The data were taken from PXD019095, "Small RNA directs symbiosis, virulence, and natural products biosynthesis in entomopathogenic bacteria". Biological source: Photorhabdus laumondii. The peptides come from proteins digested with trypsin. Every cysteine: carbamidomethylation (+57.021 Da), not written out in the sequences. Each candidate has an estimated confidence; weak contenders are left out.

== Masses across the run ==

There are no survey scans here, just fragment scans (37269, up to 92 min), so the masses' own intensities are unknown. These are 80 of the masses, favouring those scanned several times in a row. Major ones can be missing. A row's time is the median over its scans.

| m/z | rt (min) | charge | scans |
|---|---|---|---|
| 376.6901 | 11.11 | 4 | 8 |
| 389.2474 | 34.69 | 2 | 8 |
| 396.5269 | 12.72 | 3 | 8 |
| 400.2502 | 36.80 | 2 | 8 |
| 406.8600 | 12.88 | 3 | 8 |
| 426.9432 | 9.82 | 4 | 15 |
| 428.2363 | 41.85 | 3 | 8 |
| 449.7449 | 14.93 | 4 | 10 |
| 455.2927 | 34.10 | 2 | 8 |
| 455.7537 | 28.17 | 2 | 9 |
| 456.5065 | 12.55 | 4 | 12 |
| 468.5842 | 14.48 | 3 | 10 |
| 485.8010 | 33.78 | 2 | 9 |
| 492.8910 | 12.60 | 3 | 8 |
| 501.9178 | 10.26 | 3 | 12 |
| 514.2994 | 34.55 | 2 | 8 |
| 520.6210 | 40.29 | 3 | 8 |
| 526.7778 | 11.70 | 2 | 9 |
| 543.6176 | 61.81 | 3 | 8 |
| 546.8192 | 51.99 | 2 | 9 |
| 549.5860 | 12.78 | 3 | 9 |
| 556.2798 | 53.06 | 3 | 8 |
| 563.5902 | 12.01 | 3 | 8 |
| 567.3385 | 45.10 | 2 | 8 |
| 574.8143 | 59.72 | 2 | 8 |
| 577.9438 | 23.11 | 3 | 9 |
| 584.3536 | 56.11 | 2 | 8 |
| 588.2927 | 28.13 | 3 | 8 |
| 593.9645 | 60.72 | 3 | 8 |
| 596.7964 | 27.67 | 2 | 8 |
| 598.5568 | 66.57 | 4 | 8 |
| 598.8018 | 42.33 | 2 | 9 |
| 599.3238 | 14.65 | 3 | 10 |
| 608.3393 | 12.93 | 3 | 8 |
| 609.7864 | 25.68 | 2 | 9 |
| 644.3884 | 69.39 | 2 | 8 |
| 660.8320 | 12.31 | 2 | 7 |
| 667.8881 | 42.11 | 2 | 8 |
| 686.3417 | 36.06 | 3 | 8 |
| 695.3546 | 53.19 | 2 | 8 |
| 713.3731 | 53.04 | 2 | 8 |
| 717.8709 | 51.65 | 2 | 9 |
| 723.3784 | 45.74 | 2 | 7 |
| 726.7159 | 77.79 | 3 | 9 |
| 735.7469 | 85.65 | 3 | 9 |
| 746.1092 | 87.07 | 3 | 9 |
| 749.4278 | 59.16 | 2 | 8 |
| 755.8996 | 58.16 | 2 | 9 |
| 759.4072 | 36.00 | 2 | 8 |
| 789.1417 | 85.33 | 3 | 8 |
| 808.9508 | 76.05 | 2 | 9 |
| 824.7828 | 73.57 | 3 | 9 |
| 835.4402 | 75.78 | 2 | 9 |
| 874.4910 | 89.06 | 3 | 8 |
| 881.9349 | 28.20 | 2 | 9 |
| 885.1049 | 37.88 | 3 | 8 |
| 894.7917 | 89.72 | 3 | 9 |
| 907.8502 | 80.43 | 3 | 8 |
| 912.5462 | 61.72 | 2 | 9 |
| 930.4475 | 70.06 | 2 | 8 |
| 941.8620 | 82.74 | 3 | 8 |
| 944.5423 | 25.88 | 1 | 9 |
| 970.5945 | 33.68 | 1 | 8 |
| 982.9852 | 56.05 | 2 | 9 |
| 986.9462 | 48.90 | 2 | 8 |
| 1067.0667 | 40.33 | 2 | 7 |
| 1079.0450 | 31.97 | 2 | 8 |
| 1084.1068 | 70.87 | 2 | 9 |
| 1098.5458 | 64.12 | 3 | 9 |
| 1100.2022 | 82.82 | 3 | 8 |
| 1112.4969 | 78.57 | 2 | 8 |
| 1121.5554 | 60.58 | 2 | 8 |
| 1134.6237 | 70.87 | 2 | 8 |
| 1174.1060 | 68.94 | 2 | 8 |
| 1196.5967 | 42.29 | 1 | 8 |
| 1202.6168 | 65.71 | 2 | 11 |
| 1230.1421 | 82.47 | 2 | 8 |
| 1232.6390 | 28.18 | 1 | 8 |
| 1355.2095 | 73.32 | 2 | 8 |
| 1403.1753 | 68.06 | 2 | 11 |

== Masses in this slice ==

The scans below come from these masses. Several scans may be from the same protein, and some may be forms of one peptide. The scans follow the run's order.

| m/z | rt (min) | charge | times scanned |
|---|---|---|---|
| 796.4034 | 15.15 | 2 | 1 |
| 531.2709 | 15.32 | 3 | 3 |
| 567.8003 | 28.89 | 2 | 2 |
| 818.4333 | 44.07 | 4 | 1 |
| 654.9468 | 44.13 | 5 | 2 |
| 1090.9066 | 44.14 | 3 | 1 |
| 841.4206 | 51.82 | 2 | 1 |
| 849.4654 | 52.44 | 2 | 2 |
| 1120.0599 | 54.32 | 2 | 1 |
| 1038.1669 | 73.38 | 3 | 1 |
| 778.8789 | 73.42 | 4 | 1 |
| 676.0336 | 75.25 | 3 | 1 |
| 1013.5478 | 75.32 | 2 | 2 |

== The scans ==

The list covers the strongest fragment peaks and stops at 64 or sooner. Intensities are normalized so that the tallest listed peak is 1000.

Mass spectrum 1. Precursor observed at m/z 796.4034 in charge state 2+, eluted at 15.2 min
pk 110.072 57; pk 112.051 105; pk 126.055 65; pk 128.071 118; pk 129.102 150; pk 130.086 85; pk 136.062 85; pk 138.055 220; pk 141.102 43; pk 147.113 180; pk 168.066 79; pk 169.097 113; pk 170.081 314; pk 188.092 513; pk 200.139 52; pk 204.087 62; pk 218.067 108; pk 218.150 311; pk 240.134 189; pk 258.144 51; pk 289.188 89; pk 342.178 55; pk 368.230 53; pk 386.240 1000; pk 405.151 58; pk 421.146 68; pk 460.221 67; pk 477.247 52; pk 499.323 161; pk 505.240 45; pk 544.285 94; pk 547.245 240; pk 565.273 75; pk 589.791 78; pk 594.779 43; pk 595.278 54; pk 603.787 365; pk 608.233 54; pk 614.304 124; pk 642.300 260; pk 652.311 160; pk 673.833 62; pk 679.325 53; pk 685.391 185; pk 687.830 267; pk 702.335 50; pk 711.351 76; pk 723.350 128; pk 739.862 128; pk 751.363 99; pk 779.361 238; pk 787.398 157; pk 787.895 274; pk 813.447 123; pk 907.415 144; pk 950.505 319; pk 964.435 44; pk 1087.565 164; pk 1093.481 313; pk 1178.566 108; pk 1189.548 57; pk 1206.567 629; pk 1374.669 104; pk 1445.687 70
ID: LGGNYHHQGELPAAK - confident
From: Bifunctional protein PutA (putA, A0A6L9JJ78)
Annotation:
147.113  y1
218.150  y2
289.188  y3
386.240  y4
499.323  y5
685.391  y7
813.447  y8
950.505  y9
1087.565  y10
544.285  y10 2+
711.351  y13 2+
739.862  y14 2+
342.178  b4
505.240  b5
642.300  b6
779.361  b7
907.415  b8
964.435  b9
1093.481  b10
547.245  b10 2+
1206.567  b11
603.787  b11 2+
652.311  b12 2+
1374.669  b13
687.830  b13 2+
1445.687  b14
723.350  b14 2+
129.102  y1-H2O
130.086  y1-NH3
368.230  y4-H2O
673.833  y12-H2O 2+
1189.548  b11-NH3
594.779  b11-H2O 2+
595.278  b11-NH3 2+
679.325  b13-NH3 2+
200.139  a3
477.247  a5
614.304  a6
751.363  a7
1178.566  a11
787.398  p-H2O 2+
787.895  p-NH3 2+
141.102  int(PA-CO)
169.097  int(PA)
240.134  int(PAA)
110.072  imm H

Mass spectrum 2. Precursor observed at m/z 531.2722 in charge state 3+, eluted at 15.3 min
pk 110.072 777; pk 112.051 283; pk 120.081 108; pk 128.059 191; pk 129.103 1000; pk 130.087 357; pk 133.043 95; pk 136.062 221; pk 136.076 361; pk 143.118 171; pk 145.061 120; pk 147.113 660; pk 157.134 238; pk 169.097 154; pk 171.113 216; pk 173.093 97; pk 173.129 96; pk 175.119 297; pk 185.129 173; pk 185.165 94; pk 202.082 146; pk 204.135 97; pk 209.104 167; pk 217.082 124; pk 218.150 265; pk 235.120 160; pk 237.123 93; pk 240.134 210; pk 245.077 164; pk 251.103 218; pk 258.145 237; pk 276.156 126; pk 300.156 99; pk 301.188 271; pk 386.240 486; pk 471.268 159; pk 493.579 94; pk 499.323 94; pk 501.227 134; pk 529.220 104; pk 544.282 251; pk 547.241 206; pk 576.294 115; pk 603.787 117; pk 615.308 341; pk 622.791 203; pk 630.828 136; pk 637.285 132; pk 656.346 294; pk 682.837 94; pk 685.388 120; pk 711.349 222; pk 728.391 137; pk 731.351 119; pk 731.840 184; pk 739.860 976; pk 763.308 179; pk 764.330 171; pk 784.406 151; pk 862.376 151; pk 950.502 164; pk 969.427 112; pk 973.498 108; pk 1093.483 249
Same neutral mass as scan 1, in a different charge state and at about the same time. Shared peaks include scan 1's y2, y4, y5, y7, y9, y10 2+, y13 2+ and y14 2+.
ID: LGGNYHHQGELPAAK - confident
From: Bifunctional protein PutA (putA, A0A6L9JJ78)
Annotation:
147.113  y1
218.150  y2
386.240  y4
499.323  y5
685.388  y7
950.502  y9
544.282  y10 2+
682.837  y12 2+
711.349  y13 2+
739.860  y14 2+
493.579  y14 3+
171.113  b2
1093.483  b10
547.241  b10 2+
603.787  b11 2+
129.103  y1-H2O
130.087  y1-NH3
731.351  y14-NH3 2+
143.118  a2
169.097  int(PA)
240.134  int(PAA)
300.156  int(GEL)
110.072  imm H
136.076  imm Y
731.840  y14-NH3 2+ isotope

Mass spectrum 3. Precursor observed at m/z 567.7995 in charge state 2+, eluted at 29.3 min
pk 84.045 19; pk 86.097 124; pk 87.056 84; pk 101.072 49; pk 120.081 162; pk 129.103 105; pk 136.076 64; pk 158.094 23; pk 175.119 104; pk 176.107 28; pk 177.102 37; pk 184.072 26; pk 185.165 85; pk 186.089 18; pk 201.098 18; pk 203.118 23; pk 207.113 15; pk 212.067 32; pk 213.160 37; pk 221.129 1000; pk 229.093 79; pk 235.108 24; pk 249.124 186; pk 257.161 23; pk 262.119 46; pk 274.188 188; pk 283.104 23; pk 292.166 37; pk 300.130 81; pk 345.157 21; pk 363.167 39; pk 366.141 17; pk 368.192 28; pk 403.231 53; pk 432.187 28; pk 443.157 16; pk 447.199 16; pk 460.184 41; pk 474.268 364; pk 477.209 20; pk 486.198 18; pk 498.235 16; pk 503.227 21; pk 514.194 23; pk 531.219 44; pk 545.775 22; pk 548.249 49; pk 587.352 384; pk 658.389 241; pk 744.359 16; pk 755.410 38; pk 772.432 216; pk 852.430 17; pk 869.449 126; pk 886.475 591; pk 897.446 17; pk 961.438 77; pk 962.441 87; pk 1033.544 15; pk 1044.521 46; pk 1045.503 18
ID: TFNNAIAEVR - confident
From: Bifunctional protein PutA (putA, A0A6L9JJ78)
Annotation:
175.119  y1
274.188  y2
403.231  y3
474.268  y4
587.352  y5
658.389  y6
772.432  y7
886.475  y8
1033.544  y9
249.124  b2
363.167  b3
477.209  b4
548.249  b5
158.094  y1-NH3
257.161  y2-NH3
755.410  y7-NH3
869.449  y8-NH3
345.157  b3-H2O
460.184  b4-NH3
531.219  b5-NH3
221.129  a2
186.089  int(NA)
201.098  int(NN-CO)
229.093  int(NN)
262.119  int(FN)
300.130  int(NNA)
447.199  int(FNNA)
84.045  imm E-H2O
86.097  imm L/I
87.056  imm N
120.081  imm F

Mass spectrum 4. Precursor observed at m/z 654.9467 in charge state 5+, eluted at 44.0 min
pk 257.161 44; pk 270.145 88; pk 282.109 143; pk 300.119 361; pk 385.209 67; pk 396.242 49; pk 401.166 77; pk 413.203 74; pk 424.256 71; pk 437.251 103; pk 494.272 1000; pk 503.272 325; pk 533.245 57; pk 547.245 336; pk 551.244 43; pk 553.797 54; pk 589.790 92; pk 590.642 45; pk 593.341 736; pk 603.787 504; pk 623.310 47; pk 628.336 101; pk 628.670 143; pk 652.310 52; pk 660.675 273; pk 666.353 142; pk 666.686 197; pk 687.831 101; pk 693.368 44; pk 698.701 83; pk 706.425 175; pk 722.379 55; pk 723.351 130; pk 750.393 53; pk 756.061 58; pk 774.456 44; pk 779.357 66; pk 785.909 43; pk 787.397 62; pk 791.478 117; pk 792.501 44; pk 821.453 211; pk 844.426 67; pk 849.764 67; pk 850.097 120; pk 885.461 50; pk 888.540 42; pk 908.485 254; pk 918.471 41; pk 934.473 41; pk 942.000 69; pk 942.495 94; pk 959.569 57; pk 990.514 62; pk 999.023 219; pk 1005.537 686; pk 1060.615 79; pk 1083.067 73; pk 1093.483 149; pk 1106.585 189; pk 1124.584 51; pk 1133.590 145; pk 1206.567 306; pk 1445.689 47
Against scan 2, this peptide measures about 1678.90 Da heavier. Recurring here: scan 2's b10, b10 2+ and b11 2+.
ID: LGGNYHHQGELPAAKPVINPATPSDIVGYVR - confident
From: Bifunctional protein PutA (putA, A0A6L9JJ78)
Annotation:
437.251  y3
494.272  y4
593.341  y5
706.425  y6
821.453  y7
908.485  y8
1005.537  y9
503.272  y9 2+
1106.585  y10
553.797  y10 2+
779.357  b7
1093.483  b10
547.245  b10 2+
1206.567  b11
603.787  b11 2+
652.310  b12 2+
687.831  b13 2+
1445.689  b14
723.351  b14 2+
787.397  b15 2+
885.461  b17 2+
590.642  b17 3+
942.000  b18 2+
628.336  b18 3+
999.023  b19 2+
666.353  b19 3+
698.701  b20 3+
1083.067  b21 2+
722.379  b21 3+
1133.590  b22 2+
756.061  b22 3+
257.161  y2-NH3
990.514  b19-NH3 2+
1124.584  b22-H2O 2+
270.145  int(PAT)
282.109  int(PSD-H2O)
300.119  int(PSD)
385.209  int(DIVG)
401.166  int(TPSD)
413.203  int(PSDI)
424.256  int(PVIN)
628.670  b18 3+ isotope
666.686  b19 3+ isotope
942.495  b18 2+ isotope

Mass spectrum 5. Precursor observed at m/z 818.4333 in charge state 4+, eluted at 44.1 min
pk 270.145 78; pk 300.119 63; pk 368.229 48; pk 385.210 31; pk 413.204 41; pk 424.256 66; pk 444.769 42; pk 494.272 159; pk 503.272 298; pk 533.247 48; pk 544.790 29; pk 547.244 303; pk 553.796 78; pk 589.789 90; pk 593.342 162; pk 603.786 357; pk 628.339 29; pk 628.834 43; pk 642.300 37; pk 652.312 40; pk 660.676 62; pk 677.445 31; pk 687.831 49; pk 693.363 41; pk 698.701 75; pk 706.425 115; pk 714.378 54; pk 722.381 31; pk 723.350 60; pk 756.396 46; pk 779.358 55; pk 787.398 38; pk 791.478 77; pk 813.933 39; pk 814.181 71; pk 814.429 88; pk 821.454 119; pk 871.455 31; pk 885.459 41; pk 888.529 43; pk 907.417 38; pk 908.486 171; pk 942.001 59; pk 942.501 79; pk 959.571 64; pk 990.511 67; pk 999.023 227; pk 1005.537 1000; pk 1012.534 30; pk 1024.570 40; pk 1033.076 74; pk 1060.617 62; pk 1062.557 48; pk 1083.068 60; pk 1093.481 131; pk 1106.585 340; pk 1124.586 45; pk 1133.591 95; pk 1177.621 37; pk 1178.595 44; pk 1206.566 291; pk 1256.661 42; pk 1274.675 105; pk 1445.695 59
Same neutral mass as scan 4, at another charge and at about the same time. The peaks in common include scan 4's y5, y6, y7, y8, y9, y9 2+, y10 and y10 2+.
ID: LGGNYHHQGELPAAKPVINPATPSDIVGYVR - confident
From: Bifunctional protein PutA (putA, A0A6L9JJ78)
Annotation:
494.272  y4
593.342  y5
706.425  y6
821.454  y7
908.486  y8
1005.537  y9
503.272  y9 2+
1106.585  y10
553.796  y10 2+
1177.621  y11
1274.675  y12
1033.076  y20 2+
642.300  b6
779.358  b7
907.417  b8
1093.481  b10
547.244  b10 2+
1206.566  b11
603.786  b11 2+
652.312  b12 2+
687.831  b13 2+
1445.695  b14
723.350  b14 2+
787.398  b15 2+
885.459  b17 2+
942.001  b18 2+
628.339  b18 3+
999.023  b19 2+
698.701  b20 3+
1083.068  b21 2+
722.381  b21 3+
1133.591  b22 2+
544.790  y10-H2O 2+
1256.661  y12-H2O
628.834  y12-H2O 2+
1024.570  y20-NH3 2+
990.511  b19-NH3 2+
1124.586  b22-H2O 2+
813.933  p-H2O 4+
814.181  p-NH3 4+
270.145  int(PAT)
300.119  int(PSD)
368.229  int(PAAK)
385.210  int(DIVG)
413.204  int(PSDI)
424.256  int(PVIN)
814.429  p-NH3 4+ isotope
942.501  b18 2+ isotope

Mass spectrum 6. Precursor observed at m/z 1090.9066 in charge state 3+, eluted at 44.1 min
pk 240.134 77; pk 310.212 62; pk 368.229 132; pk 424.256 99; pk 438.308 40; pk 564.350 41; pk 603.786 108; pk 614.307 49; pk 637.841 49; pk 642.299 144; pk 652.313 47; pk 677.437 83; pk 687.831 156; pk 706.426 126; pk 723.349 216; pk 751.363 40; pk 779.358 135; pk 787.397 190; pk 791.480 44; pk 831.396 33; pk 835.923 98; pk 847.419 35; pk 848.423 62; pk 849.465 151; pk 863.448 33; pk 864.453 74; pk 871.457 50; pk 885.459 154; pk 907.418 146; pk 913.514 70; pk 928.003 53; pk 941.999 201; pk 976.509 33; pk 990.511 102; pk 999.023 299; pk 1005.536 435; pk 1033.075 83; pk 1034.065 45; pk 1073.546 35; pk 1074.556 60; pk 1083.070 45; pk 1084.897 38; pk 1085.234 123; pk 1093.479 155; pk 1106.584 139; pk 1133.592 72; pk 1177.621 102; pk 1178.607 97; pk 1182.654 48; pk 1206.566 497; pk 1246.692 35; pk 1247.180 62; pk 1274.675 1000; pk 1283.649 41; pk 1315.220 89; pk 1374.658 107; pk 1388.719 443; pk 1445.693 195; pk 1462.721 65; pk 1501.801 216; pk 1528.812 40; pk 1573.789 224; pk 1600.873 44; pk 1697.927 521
The same neutral mass as scan 4, at another charge and at about the same time. The peaks in common include scan 4's b17 2+, b18 2+, b19 2+, b21 2+, b22 2+, y6, y9 and y10.
ID: LGGNYHHQGELPAAKPVINPATPSDIVGYVR - confident
From: Bifunctional protein PutA (putA, A0A6L9JJ78)
Annotation:
706.426  y6
1005.536  y9
1106.584  y10
1177.621  y11
1274.675  y12
637.841  y12 2+
1388.719  y13
1501.801  y14
1600.873  y15
1697.927  y16
849.465  y16 2+
913.514  y17 2+
1033.075  y20 2+
1182.654  y23 2+
1315.220  y25 2+
642.299  b6
779.358  b7
907.418  b8
1093.479  b10
1206.566  b11
603.786  b11 2+
652.313  b12 2+
1374.658  b13
687.831  b13 2+
1445.693  b14
723.349  b14 2+
1573.789  b15
787.397  b15 2+
835.923  b16 2+
885.459  b17 2+
941.999  b18 2+
999.023  b19 2+
1083.070  b21 2+
1133.592  b22 2+
990.511  b19-NH3 2+
1074.556  b21-NH3 2+
614.307  a6
751.363  a7
1084.897  p-H2O 3+
1085.234  p-NH3 3+
240.134  int(PAA)
310.212  int(PVI)
368.229  int(PAAK)
424.256  int(PVIN)
438.308  int(KPVI)
564.350  int(PAAKPV)
1178.607  y11 isotope

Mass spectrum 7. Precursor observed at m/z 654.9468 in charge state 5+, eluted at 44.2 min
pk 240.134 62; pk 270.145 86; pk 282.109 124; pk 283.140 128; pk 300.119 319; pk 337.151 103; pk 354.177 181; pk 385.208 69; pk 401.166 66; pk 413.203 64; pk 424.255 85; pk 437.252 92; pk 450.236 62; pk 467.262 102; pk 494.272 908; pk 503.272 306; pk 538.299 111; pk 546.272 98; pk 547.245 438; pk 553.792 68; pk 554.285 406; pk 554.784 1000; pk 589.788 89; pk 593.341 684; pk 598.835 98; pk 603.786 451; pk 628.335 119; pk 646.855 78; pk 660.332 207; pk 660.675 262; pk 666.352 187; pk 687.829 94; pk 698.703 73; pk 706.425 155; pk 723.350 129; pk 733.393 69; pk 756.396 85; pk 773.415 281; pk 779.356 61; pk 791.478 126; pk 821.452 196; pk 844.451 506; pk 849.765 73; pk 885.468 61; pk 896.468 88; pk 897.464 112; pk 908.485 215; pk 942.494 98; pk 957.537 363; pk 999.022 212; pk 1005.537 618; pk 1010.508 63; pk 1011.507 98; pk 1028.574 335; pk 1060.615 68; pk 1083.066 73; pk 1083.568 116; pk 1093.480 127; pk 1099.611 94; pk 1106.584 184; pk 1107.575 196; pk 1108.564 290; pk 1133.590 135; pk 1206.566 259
The same neutral mass as scan 6, at another charge and at about the same time. The peaks in common include scan 6's b13 2+, b14 2+, b19 2+, b21 2+, b22 2+, y6, y9 and y10.
ID: LGGNYHHQGELPAAKPVINPATPSDIVGYVR - confident
From: Bifunctional protein PutA (putA, A0A6L9JJ78)
Annotation:
437.252  y3
494.272  y4
593.341  y5
706.425  y6
821.452  y7
908.485  y8
1005.537  y9
503.272  y9 2+
1106.584  y10
553.792  y10 2+
779.356  b7
1093.480  b10
547.245  b10 2+
1206.566  b11
603.786  b11 2+
687.829  b13 2+
723.350  b14 2+
628.335  b18 3+
999.022  b19 2+
666.352  b19 3+
698.703  b20 3+
1083.066  b21 2+
1133.590  b22 2+
240.134  int(PAA)
270.145  int(PAT)
282.109  int(PSD-H2O)
300.119  int(PSD)
385.208  int(DIVG)
401.166  int(TPSD)
413.203  int(PSDI)
424.255  int(PVIN)
1083.568  b21 2+ isotope
1107.575  y10 isotope
Likely also present: NPAALALIEENR, charge 2, m/z 655.86; its peaks: b3 283.140, b4 354.177, b5 467.262, b6 538.299, y5 660.332, y6 773.415, y7 844.451, y8 957.537, y9 1028.574, y10 1099.611

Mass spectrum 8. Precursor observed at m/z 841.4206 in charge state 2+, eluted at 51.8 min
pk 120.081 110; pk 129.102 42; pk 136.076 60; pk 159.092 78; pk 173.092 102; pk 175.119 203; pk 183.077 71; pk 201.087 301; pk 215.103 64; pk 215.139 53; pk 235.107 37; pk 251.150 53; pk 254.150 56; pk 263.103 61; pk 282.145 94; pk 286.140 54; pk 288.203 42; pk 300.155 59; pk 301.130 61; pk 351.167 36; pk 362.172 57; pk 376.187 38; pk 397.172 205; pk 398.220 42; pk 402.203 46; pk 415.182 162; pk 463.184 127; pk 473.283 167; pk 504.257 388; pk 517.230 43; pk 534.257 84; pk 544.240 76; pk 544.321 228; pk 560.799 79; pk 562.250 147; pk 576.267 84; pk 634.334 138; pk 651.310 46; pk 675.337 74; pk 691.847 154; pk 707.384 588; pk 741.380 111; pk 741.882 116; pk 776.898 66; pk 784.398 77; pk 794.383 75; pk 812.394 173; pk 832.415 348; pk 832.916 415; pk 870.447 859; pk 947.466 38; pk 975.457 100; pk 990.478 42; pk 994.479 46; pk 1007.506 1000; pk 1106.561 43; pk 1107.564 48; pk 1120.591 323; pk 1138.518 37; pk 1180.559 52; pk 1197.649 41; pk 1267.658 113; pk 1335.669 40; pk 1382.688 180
ID: EAVDFLHYYAGQIR - confident
From: Bifunctional protein PutA (putA, A0A6L9JJ78)
Annotation:
175.119  y1
288.203  y2
473.283  y4
544.321  y5
707.384  y6
870.447  y7
1007.506  y8
504.257  y8 2+
1120.591  y9
560.799  y9 2+
1267.658  y10
634.334  y10 2+
1382.688  y11
691.847  y11 2+
741.380  y12 2+
776.898  y13 2+
201.087  b2
300.155  b3
415.182  b4
562.250  b5
675.337  b6
812.394  b7
975.457  b8
1138.518  b9
990.478  y8-NH3
183.077  b2-H2O
282.145  b3-H2O
397.172  b4-H2O
544.240  b5-H2O
794.383  b7-H2O
173.092  a2
534.257  a5
784.398  a7
947.466  a8
832.415  p-H2O 2+
215.103  int(VD)
235.107  int(YA)
251.150  int(LH)
263.103  int(DF)
286.140  int(AVD)
301.130  int(HY)
362.172  int(VDF)
376.187  int(DFL)
398.220  int(FLH)
120.081  imm F
136.076  imm Y
741.882  y12 2+ isotope
832.916  p-H2O 2+ isotope

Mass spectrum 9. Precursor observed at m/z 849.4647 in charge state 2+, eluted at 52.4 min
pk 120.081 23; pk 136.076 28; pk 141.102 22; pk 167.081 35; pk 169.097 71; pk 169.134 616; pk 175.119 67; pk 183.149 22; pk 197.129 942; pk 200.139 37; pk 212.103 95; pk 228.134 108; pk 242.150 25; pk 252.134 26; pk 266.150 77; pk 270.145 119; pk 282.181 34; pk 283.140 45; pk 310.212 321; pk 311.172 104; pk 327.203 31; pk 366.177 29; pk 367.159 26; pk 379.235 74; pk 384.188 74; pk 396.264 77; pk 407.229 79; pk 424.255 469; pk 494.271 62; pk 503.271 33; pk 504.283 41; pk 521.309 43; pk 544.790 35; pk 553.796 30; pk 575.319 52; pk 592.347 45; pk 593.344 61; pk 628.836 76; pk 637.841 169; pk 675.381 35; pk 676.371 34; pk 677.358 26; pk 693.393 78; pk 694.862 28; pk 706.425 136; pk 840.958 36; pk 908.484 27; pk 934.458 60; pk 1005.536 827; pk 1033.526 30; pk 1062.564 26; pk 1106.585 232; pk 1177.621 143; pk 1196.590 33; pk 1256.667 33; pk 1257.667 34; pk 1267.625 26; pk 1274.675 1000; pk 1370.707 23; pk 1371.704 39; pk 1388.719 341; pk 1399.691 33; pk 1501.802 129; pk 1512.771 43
Compared with scan 4, the neutral mass is about 1572.78 Da lighter. The peaks in common include that scan's y4, y5, y6, y8, y9, y9 2+, y10 and y10 2+.
ID: PVINPATPSDIVGYVR - confident
From: Bifunctional protein PutA (putA, A0A6L9JJ78)
Annotation:
175.119  y1
494.271  y4
593.344  y5
706.425  y6
908.484  y8
1005.536  y9
503.271  y9 2+
1106.585  y10
553.796  y10 2+
1177.621  y11
1274.675  y12
637.841  y12 2+
1388.719  y13
694.862  y13 2+
1501.802  y14
197.129  b2
310.212  b3
424.255  b4
521.309  b5
592.347  b6
693.393  b7
544.790  y10-H2O 2+
1256.667  y12-H2O
628.836  y12-H2O 2+
1370.707  y13-H2O
407.229  b4-NH3
504.283  b5-NH3
575.319  b6-NH3
675.381  b7-H2O
676.371  b7-NH3
169.134  a2
396.264  a4
840.958  p-NH3 2+
141.102  int(PA-CO)
169.097  int(PA)
200.139  int(IN-CO)
212.103  int(NP)
228.134  int(IN)
252.134  int(PAT-H2O)
270.145  int(PAT)
283.140  int(NPA)
327.203  int(VIN)
384.188  int(NPAT)
136.076  imm Y
1257.667  y12-H2O isotope

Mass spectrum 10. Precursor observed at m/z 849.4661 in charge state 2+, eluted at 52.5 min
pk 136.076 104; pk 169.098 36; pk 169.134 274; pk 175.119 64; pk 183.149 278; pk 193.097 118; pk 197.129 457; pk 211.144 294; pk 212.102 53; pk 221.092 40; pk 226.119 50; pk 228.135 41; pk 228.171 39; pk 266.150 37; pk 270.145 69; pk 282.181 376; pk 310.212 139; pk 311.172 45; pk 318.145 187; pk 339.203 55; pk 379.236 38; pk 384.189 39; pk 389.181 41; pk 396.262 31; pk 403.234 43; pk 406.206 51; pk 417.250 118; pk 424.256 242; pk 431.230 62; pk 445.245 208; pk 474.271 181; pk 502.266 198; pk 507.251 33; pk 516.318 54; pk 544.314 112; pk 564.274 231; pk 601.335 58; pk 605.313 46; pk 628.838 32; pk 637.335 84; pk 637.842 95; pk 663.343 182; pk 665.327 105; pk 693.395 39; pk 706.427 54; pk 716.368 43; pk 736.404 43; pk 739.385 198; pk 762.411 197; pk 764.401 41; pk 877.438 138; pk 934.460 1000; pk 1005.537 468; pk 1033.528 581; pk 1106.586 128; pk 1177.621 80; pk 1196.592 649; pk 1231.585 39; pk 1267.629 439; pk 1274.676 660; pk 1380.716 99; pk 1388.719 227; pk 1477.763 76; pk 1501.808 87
The same precursor as scan 9 and at about the same time. The peaks in common include that scan's y6, y9, y10, y11, y12, y12 2+, y13 and y14.
ID: PVINPATPSDIVGYVR - confident
From: Bifunctional protein PutA (putA, A0A6L9JJ78)
Annotation:
175.119  y1
706.427  y6
1005.537  y9
1106.586  y10
1177.621  y11
1274.676  y12
637.842  y12 2+
1388.719  y13
1501.808  y14
197.129  b2
310.212  b3
424.256  b4
693.395  b7
628.838  y12-H2O 2+
169.134  a2
396.262  a4
270.145  int(PAT)
384.189  int(NPAT)
136.076  imm Y

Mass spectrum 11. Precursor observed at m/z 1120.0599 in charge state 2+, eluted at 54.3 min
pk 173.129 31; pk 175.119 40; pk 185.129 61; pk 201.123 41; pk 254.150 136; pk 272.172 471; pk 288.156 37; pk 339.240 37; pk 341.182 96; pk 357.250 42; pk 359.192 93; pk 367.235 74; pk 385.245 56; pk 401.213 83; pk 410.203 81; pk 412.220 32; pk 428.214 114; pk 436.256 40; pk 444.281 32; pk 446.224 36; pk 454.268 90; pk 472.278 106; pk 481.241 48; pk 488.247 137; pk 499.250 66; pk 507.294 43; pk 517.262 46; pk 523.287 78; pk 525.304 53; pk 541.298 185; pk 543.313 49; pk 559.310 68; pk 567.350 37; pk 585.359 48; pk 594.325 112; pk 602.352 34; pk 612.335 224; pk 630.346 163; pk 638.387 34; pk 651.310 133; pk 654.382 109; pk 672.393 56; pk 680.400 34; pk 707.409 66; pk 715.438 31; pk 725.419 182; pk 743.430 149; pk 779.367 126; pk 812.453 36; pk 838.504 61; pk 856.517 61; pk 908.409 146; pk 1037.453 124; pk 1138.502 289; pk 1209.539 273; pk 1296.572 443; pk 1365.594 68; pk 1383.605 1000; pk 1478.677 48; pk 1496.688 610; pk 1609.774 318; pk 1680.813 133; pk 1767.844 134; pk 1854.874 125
ID: LASLSSALLSSATEEQYSEPR - confident
From: Bifunctional protein PutA (putA, A0A6L9JJ78)
Annotation:
175.119  y1
272.172  y2
401.213  y3
488.247  y4
651.310  y5
779.367  y6
908.409  y7
1037.453  y8
1138.502  y9
1209.539  y10
1296.572  y11
1383.605  y12
1496.688  y13
1609.774  y14
1680.813  y15
1767.844  y16
1854.874  y17
185.129  b2
385.245  b4
472.278  b5
559.310  b6
630.346  b7
743.430  b8
856.517  b9
1365.594  y12-H2O
1478.677  y13-H2O
254.150  b3-H2O
367.235  b4-H2O
454.268  b5-H2O
541.298  b6-H2O
612.335  b7-H2O
725.419  b8-H2O
838.504  b9-H2O
357.250  a4
444.281  a5
602.352  a7
715.438  a8
173.129  int(SL-CO)
201.123  int(SL)
288.156  int(SLS)
359.192  int(ASLS)

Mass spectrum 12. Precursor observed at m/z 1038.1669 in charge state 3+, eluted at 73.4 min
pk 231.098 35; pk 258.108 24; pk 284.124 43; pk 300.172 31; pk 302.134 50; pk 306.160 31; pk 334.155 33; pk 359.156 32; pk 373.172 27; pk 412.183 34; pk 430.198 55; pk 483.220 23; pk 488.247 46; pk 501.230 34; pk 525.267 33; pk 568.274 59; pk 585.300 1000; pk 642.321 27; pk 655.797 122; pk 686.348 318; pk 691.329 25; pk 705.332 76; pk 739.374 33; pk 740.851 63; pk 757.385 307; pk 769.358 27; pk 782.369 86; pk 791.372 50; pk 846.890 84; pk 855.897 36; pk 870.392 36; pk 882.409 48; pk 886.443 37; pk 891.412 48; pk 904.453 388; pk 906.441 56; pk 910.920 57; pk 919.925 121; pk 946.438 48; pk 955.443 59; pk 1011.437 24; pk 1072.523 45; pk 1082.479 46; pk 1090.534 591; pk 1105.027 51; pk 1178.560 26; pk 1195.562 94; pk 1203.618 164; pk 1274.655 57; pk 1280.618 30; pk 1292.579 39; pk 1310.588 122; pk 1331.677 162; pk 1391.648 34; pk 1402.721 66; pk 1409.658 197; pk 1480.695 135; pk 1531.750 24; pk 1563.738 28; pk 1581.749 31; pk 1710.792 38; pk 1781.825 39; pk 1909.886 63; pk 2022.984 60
ID: EATEQEVSHALDVATEAGAIWFATPPSER - probable
From: Bifunctional protein PutA (putA, A0A6L9JJ78)
Annotation:
488.247  y4
585.300  y5
686.348  y6
757.385  y7
904.453  y8
1090.534  y9
1203.618  y10
1274.655  y11
1331.677  y12
1402.721  y13
1531.750  y14
302.134  b3
1011.437  b9
1082.479  b10
1195.562  b11
1310.588  b12
655.797  b12 2+
1409.658  b13
705.332  b13 2+
1480.695  b14
740.851  b14 2+
1581.749  b15
791.372  b15 2+
1710.792  b16
855.897  b16 2+
1781.825  b17
891.412  b17 2+
919.925  b18 2+
1909.886  b19
955.443  b19 2+
1105.027  b21 2+
1178.560  b22 2+
568.274  y5-NH3
739.374  y7-H2O
886.443  y8-H2O
1072.523  y9-H2O
284.124  b3-H2O
1292.579  b12-H2O
1391.648  b13-H2O
1563.738  b15-H2O
782.369  b15-H2O 2+
846.890  b16-H2O 2+
882.409  b17-H2O 2+
910.920  b18-H2O 2+
946.438  b19-H2O 2+
231.098  int(TE)
258.108  int(EQ)
300.172  int(IW)
306.160  int(WF-CO)
334.155  int(WF)
359.156  int(TEQ)
373.172  int(ATEA)
430.198  int(ATEQ)

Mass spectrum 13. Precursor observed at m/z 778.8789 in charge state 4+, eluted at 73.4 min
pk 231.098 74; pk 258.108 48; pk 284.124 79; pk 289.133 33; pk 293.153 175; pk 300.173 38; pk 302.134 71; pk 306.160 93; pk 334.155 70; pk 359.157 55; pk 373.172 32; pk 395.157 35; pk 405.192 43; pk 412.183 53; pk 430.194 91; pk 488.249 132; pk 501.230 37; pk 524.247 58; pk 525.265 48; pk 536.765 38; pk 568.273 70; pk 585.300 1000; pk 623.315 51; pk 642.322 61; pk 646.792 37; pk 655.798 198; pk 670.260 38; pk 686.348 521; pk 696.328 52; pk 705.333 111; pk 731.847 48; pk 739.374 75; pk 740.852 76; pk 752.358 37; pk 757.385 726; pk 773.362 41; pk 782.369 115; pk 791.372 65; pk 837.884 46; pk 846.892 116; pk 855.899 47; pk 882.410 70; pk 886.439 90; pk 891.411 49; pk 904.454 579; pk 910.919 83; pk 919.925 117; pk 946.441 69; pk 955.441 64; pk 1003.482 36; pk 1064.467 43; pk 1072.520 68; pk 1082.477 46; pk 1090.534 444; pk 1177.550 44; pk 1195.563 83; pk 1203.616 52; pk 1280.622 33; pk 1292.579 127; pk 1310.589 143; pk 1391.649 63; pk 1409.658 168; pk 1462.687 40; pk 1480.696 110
The same neutral mass as scan 12, at another charge and at about the same time. The peaks in common include scan 12's b19 2+, y4, y5, y6, y7, y8, y9 and y10.
ID: EATEQEVSHALDVATEAGAIWFATPPSER - confident
From: Bifunctional protein PutA (putA, A0A6L9JJ78)
Annotation:
488.249  y4
585.300  y5
293.153  y5 2+
686.348  y6
757.385  y7
904.454  y8
1090.534  y9
1203.616  y10
302.134  b3
1082.477  b10
1195.563  b11
1310.589  b12
655.798  b12 2+
1409.658  b13
705.333  b13 2+
1480.696  b14
740.852  b14 2+
791.372  b15 2+
855.899  b16 2+
891.411  b17 2+
919.925  b18 2+
955.441  b19 2+
568.273  y5-NH3
739.374  y7-H2O
886.439  y8-H2O
1072.520  y9-H2O
536.765  y9-H2O 2+
284.124  b3-H2O
1064.467  b10-H2O
1177.550  b11-H2O
1292.579  b12-H2O
646.792  b12-H2O 2+
1391.649  b13-H2O
696.328  b13-H2O 2+
1462.687  b14-H2O
731.847  b14-H2O 2+
782.369  b15-H2O 2+
846.892  b16-H2O 2+
882.410  b17-H2O 2+
910.919  b18-H2O 2+
946.441  b19-H2O 2+
1003.482  b20-NH3 2+
231.098  int(TE)
258.108  int(EQ)
300.173  int(IW)
306.160  int(WF-CO)
334.155  int(WF)
359.157  int(TEQ)
373.172  int(ATEA)
405.192  int(WFA)
430.194  int(ATEQ)

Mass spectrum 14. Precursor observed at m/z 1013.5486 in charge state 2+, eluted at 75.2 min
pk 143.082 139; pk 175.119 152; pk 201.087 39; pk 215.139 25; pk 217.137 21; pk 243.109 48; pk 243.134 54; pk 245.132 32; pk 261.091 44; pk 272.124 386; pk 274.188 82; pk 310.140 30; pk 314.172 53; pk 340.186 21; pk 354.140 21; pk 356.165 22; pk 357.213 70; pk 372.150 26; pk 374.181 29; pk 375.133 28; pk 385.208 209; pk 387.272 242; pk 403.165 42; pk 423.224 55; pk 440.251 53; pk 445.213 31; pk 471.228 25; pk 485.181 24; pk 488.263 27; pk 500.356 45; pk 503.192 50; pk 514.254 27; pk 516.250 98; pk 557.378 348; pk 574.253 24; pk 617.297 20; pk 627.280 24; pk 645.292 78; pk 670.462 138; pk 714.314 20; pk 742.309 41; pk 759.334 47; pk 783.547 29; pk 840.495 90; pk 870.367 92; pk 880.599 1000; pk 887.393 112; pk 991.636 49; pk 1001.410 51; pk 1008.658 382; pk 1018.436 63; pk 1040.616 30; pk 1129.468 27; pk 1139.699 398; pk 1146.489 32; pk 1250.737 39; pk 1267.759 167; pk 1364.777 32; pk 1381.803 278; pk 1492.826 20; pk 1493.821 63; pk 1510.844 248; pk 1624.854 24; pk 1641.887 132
ID: AAELMENQMQPLLGILVR - confident
From: Bifunctional protein PutA (putA, A0A6L9JJ78)
Annotation:
175.119  y1
274.188  y2
387.272  y3
500.356  y4
557.378  y5
670.462  y6
783.547  y7
880.599  y8
1008.658  y9
1139.699  y10
1267.759  y11
1381.803  y12
1510.844  y13
1641.887  y14
143.082  b2
272.124  b3
385.208  b4
516.250  b5
645.292  b6
759.334  b7
887.393  b8
1018.436  b9
1146.489  b10
991.636  y9-NH3
1250.737  y11-NH3
1364.777  y12-NH3
1492.826  y13-H2O
1493.821  y13-NH3
1624.854  y14-NH3
627.280  b6-H2O
742.309  b7-NH3
870.367  b8-NH3
1001.410  b9-NH3
1129.468  b10-NH3
357.213  a4
617.297  a6
201.087  int(AE)
215.139  int(EL-CO)
217.137  int(LM-CO)
243.109  int(NQ)
243.134  int(EL)
245.132  int(LM)
261.091  int(ME)
314.172  int(AEL)
354.140  int(ENQ-H2O)
356.165  int(ELM-H2O)
372.150  int(ENQ)
374.181  int(ELM)
375.133  int(MEN)
445.213  int(AELM)
503.192  int(MENQ)

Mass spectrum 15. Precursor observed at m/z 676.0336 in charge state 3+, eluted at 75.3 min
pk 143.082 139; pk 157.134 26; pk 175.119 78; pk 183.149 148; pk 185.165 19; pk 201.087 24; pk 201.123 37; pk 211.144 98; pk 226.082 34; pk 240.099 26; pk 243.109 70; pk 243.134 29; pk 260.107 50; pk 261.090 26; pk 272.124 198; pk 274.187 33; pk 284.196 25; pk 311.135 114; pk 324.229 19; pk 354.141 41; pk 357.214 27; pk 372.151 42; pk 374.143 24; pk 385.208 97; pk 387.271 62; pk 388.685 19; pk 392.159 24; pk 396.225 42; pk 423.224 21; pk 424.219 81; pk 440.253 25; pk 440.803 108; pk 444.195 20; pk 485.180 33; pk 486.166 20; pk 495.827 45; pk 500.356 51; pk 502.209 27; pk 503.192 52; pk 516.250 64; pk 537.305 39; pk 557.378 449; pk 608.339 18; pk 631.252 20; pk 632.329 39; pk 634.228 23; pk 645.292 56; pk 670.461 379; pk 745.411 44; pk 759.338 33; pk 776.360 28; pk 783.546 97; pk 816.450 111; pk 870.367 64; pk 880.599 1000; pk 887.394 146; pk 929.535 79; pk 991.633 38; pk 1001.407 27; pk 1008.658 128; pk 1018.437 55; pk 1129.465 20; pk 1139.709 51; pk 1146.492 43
Same neutral mass as scan 14, in a different charge state and at about the same time. The peaks in common include scan 14's y2, y3, y4, y5, y6, y7, y8 and y9.
ID: AAELMENQMQPLLGILVR - confident
From: Bifunctional protein PutA (putA, A0A6L9JJ78)
Annotation:
175.119  y1
274.187  y2
387.271  y3
500.356  y4
557.378  y5
670.461  y6
783.546  y7
880.599  y8
440.803  y8 2+
1008.658  y9
143.082  b2
272.124  b3
385.208  b4
516.250  b5
645.292  b6
759.338  b7
887.394  b8
1018.437  b9
1146.492  b10
991.633  y9-NH3
870.367  b8-NH3
1001.407  b9-NH3
1129.465  b10-NH3
357.214  a4
183.149  int(PL-CO)
201.087  int(AE)
211.144  int(PL)
243.109  int(NQ)
243.134  int(EL)
260.107  int(QM)
261.090  int(ME)
284.196  int(LLG)
324.229  int(PLL)
354.141  int(ENQ-H2O)
372.151  int(ENQ)
502.209  int(NQMQ)
503.192  int(MENQ)

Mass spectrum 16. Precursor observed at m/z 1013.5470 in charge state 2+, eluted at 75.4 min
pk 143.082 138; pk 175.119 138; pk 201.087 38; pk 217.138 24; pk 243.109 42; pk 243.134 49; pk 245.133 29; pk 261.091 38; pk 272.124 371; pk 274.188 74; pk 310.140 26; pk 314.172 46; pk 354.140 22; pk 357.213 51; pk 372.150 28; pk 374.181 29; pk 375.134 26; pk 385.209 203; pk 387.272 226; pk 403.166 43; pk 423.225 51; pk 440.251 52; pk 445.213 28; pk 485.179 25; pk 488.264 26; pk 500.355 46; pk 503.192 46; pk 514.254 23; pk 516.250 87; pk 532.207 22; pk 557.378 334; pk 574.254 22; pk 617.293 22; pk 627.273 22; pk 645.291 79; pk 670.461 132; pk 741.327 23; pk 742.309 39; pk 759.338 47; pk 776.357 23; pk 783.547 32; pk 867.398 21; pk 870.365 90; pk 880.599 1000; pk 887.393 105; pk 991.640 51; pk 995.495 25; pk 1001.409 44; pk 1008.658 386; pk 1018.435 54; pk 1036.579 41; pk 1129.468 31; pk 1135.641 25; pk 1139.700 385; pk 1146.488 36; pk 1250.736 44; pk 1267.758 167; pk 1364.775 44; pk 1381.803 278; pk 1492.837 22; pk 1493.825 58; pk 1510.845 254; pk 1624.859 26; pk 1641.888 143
The same neutral mass as scan 15, in a different charge state and at about the same time. Recurring here: that scan's y2, y3, y4, y5, y6, y7, y8 and y9.
ID: AAELMENQMQPLLGILVR - confident
From: Bifunctional protein PutA (putA, A0A6L9JJ78)
Annotation:
175.119  y1
274.188  y2
387.272  y3
500.355  y4
557.378  y5
670.461  y6
783.547  y7
880.599  y8
1008.658  y9
1139.700  y10
1267.758  y11
1381.803  y12
1510.845  y13
1641.888  y14
143.082  b2
272.124  b3
385.209  b4
516.250  b5
645.291  b6
759.338  b7
887.393  b8
1018.435  b9
1146.488  b10
991.640  y9-NH3
1250.736  y11-NH3
1364.775  y12-NH3
1492.837  y13-H2O
1493.825  y13-NH3
1624.859  y14-NH3
741.327  b7-H2O
742.309  b7-NH3
870.365  b8-NH3
1001.409  b9-NH3
1129.468  b10-NH3
357.213  a4
617.293  a6
201.087  int(AE)
217.138  int(LM-CO)
243.109  int(NQ)
243.134  int(EL)
245.133  int(LM)
261.091  int(ME)
314.172  int(AEL)
354.140  int(ENQ-H2O)
372.150  int(ENQ)
374.181  int(ELM)
375.134  int(MEN)
445.213  int(AELM)
503.192  int(MENQ)

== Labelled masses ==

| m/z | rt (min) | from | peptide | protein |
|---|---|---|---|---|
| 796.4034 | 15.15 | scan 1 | LGGNYHHQGELPAAK | putA |
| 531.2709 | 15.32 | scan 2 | LGGNYHHQGELPAAK | putA |
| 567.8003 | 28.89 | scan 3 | TFNNAIAEVR | putA |
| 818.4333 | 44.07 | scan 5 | LGGNYHHQGELPAAKPVINPATPSDIVGYVR | putA |
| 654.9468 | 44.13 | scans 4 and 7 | LGGNYHHQGELPAAKPVINPATPSDIVGYVR | putA |
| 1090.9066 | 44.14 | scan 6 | LGGNYHHQGELPAAKPVINPATPSDIVGYVR | putA |
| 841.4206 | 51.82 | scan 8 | EAVDFLHYYAGQIR | putA |
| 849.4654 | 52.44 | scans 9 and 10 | PVINPATPSDIVGYVR | putA |
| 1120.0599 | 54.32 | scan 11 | LASLSSALLSSATEEQYSEPR | putA |
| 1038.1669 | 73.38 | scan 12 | EATEQEVSHALDVATEAGAIWFATPPSER | putA |
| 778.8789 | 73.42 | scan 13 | EATEQEVSHALDVATEAGAIWFATPPSER | putA |
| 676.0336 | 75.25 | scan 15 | AAELMENQMQPLLGILVR | putA |
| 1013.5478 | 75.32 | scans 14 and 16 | AAELMENQMQPLLGILVR | putA |

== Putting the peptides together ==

- Scans 1, 2, 3, 4, 5, 6, 7, 8, 9, 10, 11, 12, 13, 14, 15 and 16: 8 peptides of Bifunctional protein PutA (putA, A0A6L9JJ78). These scans cover residues 630-710, 717-734 and 739-762 of its 1326 residues.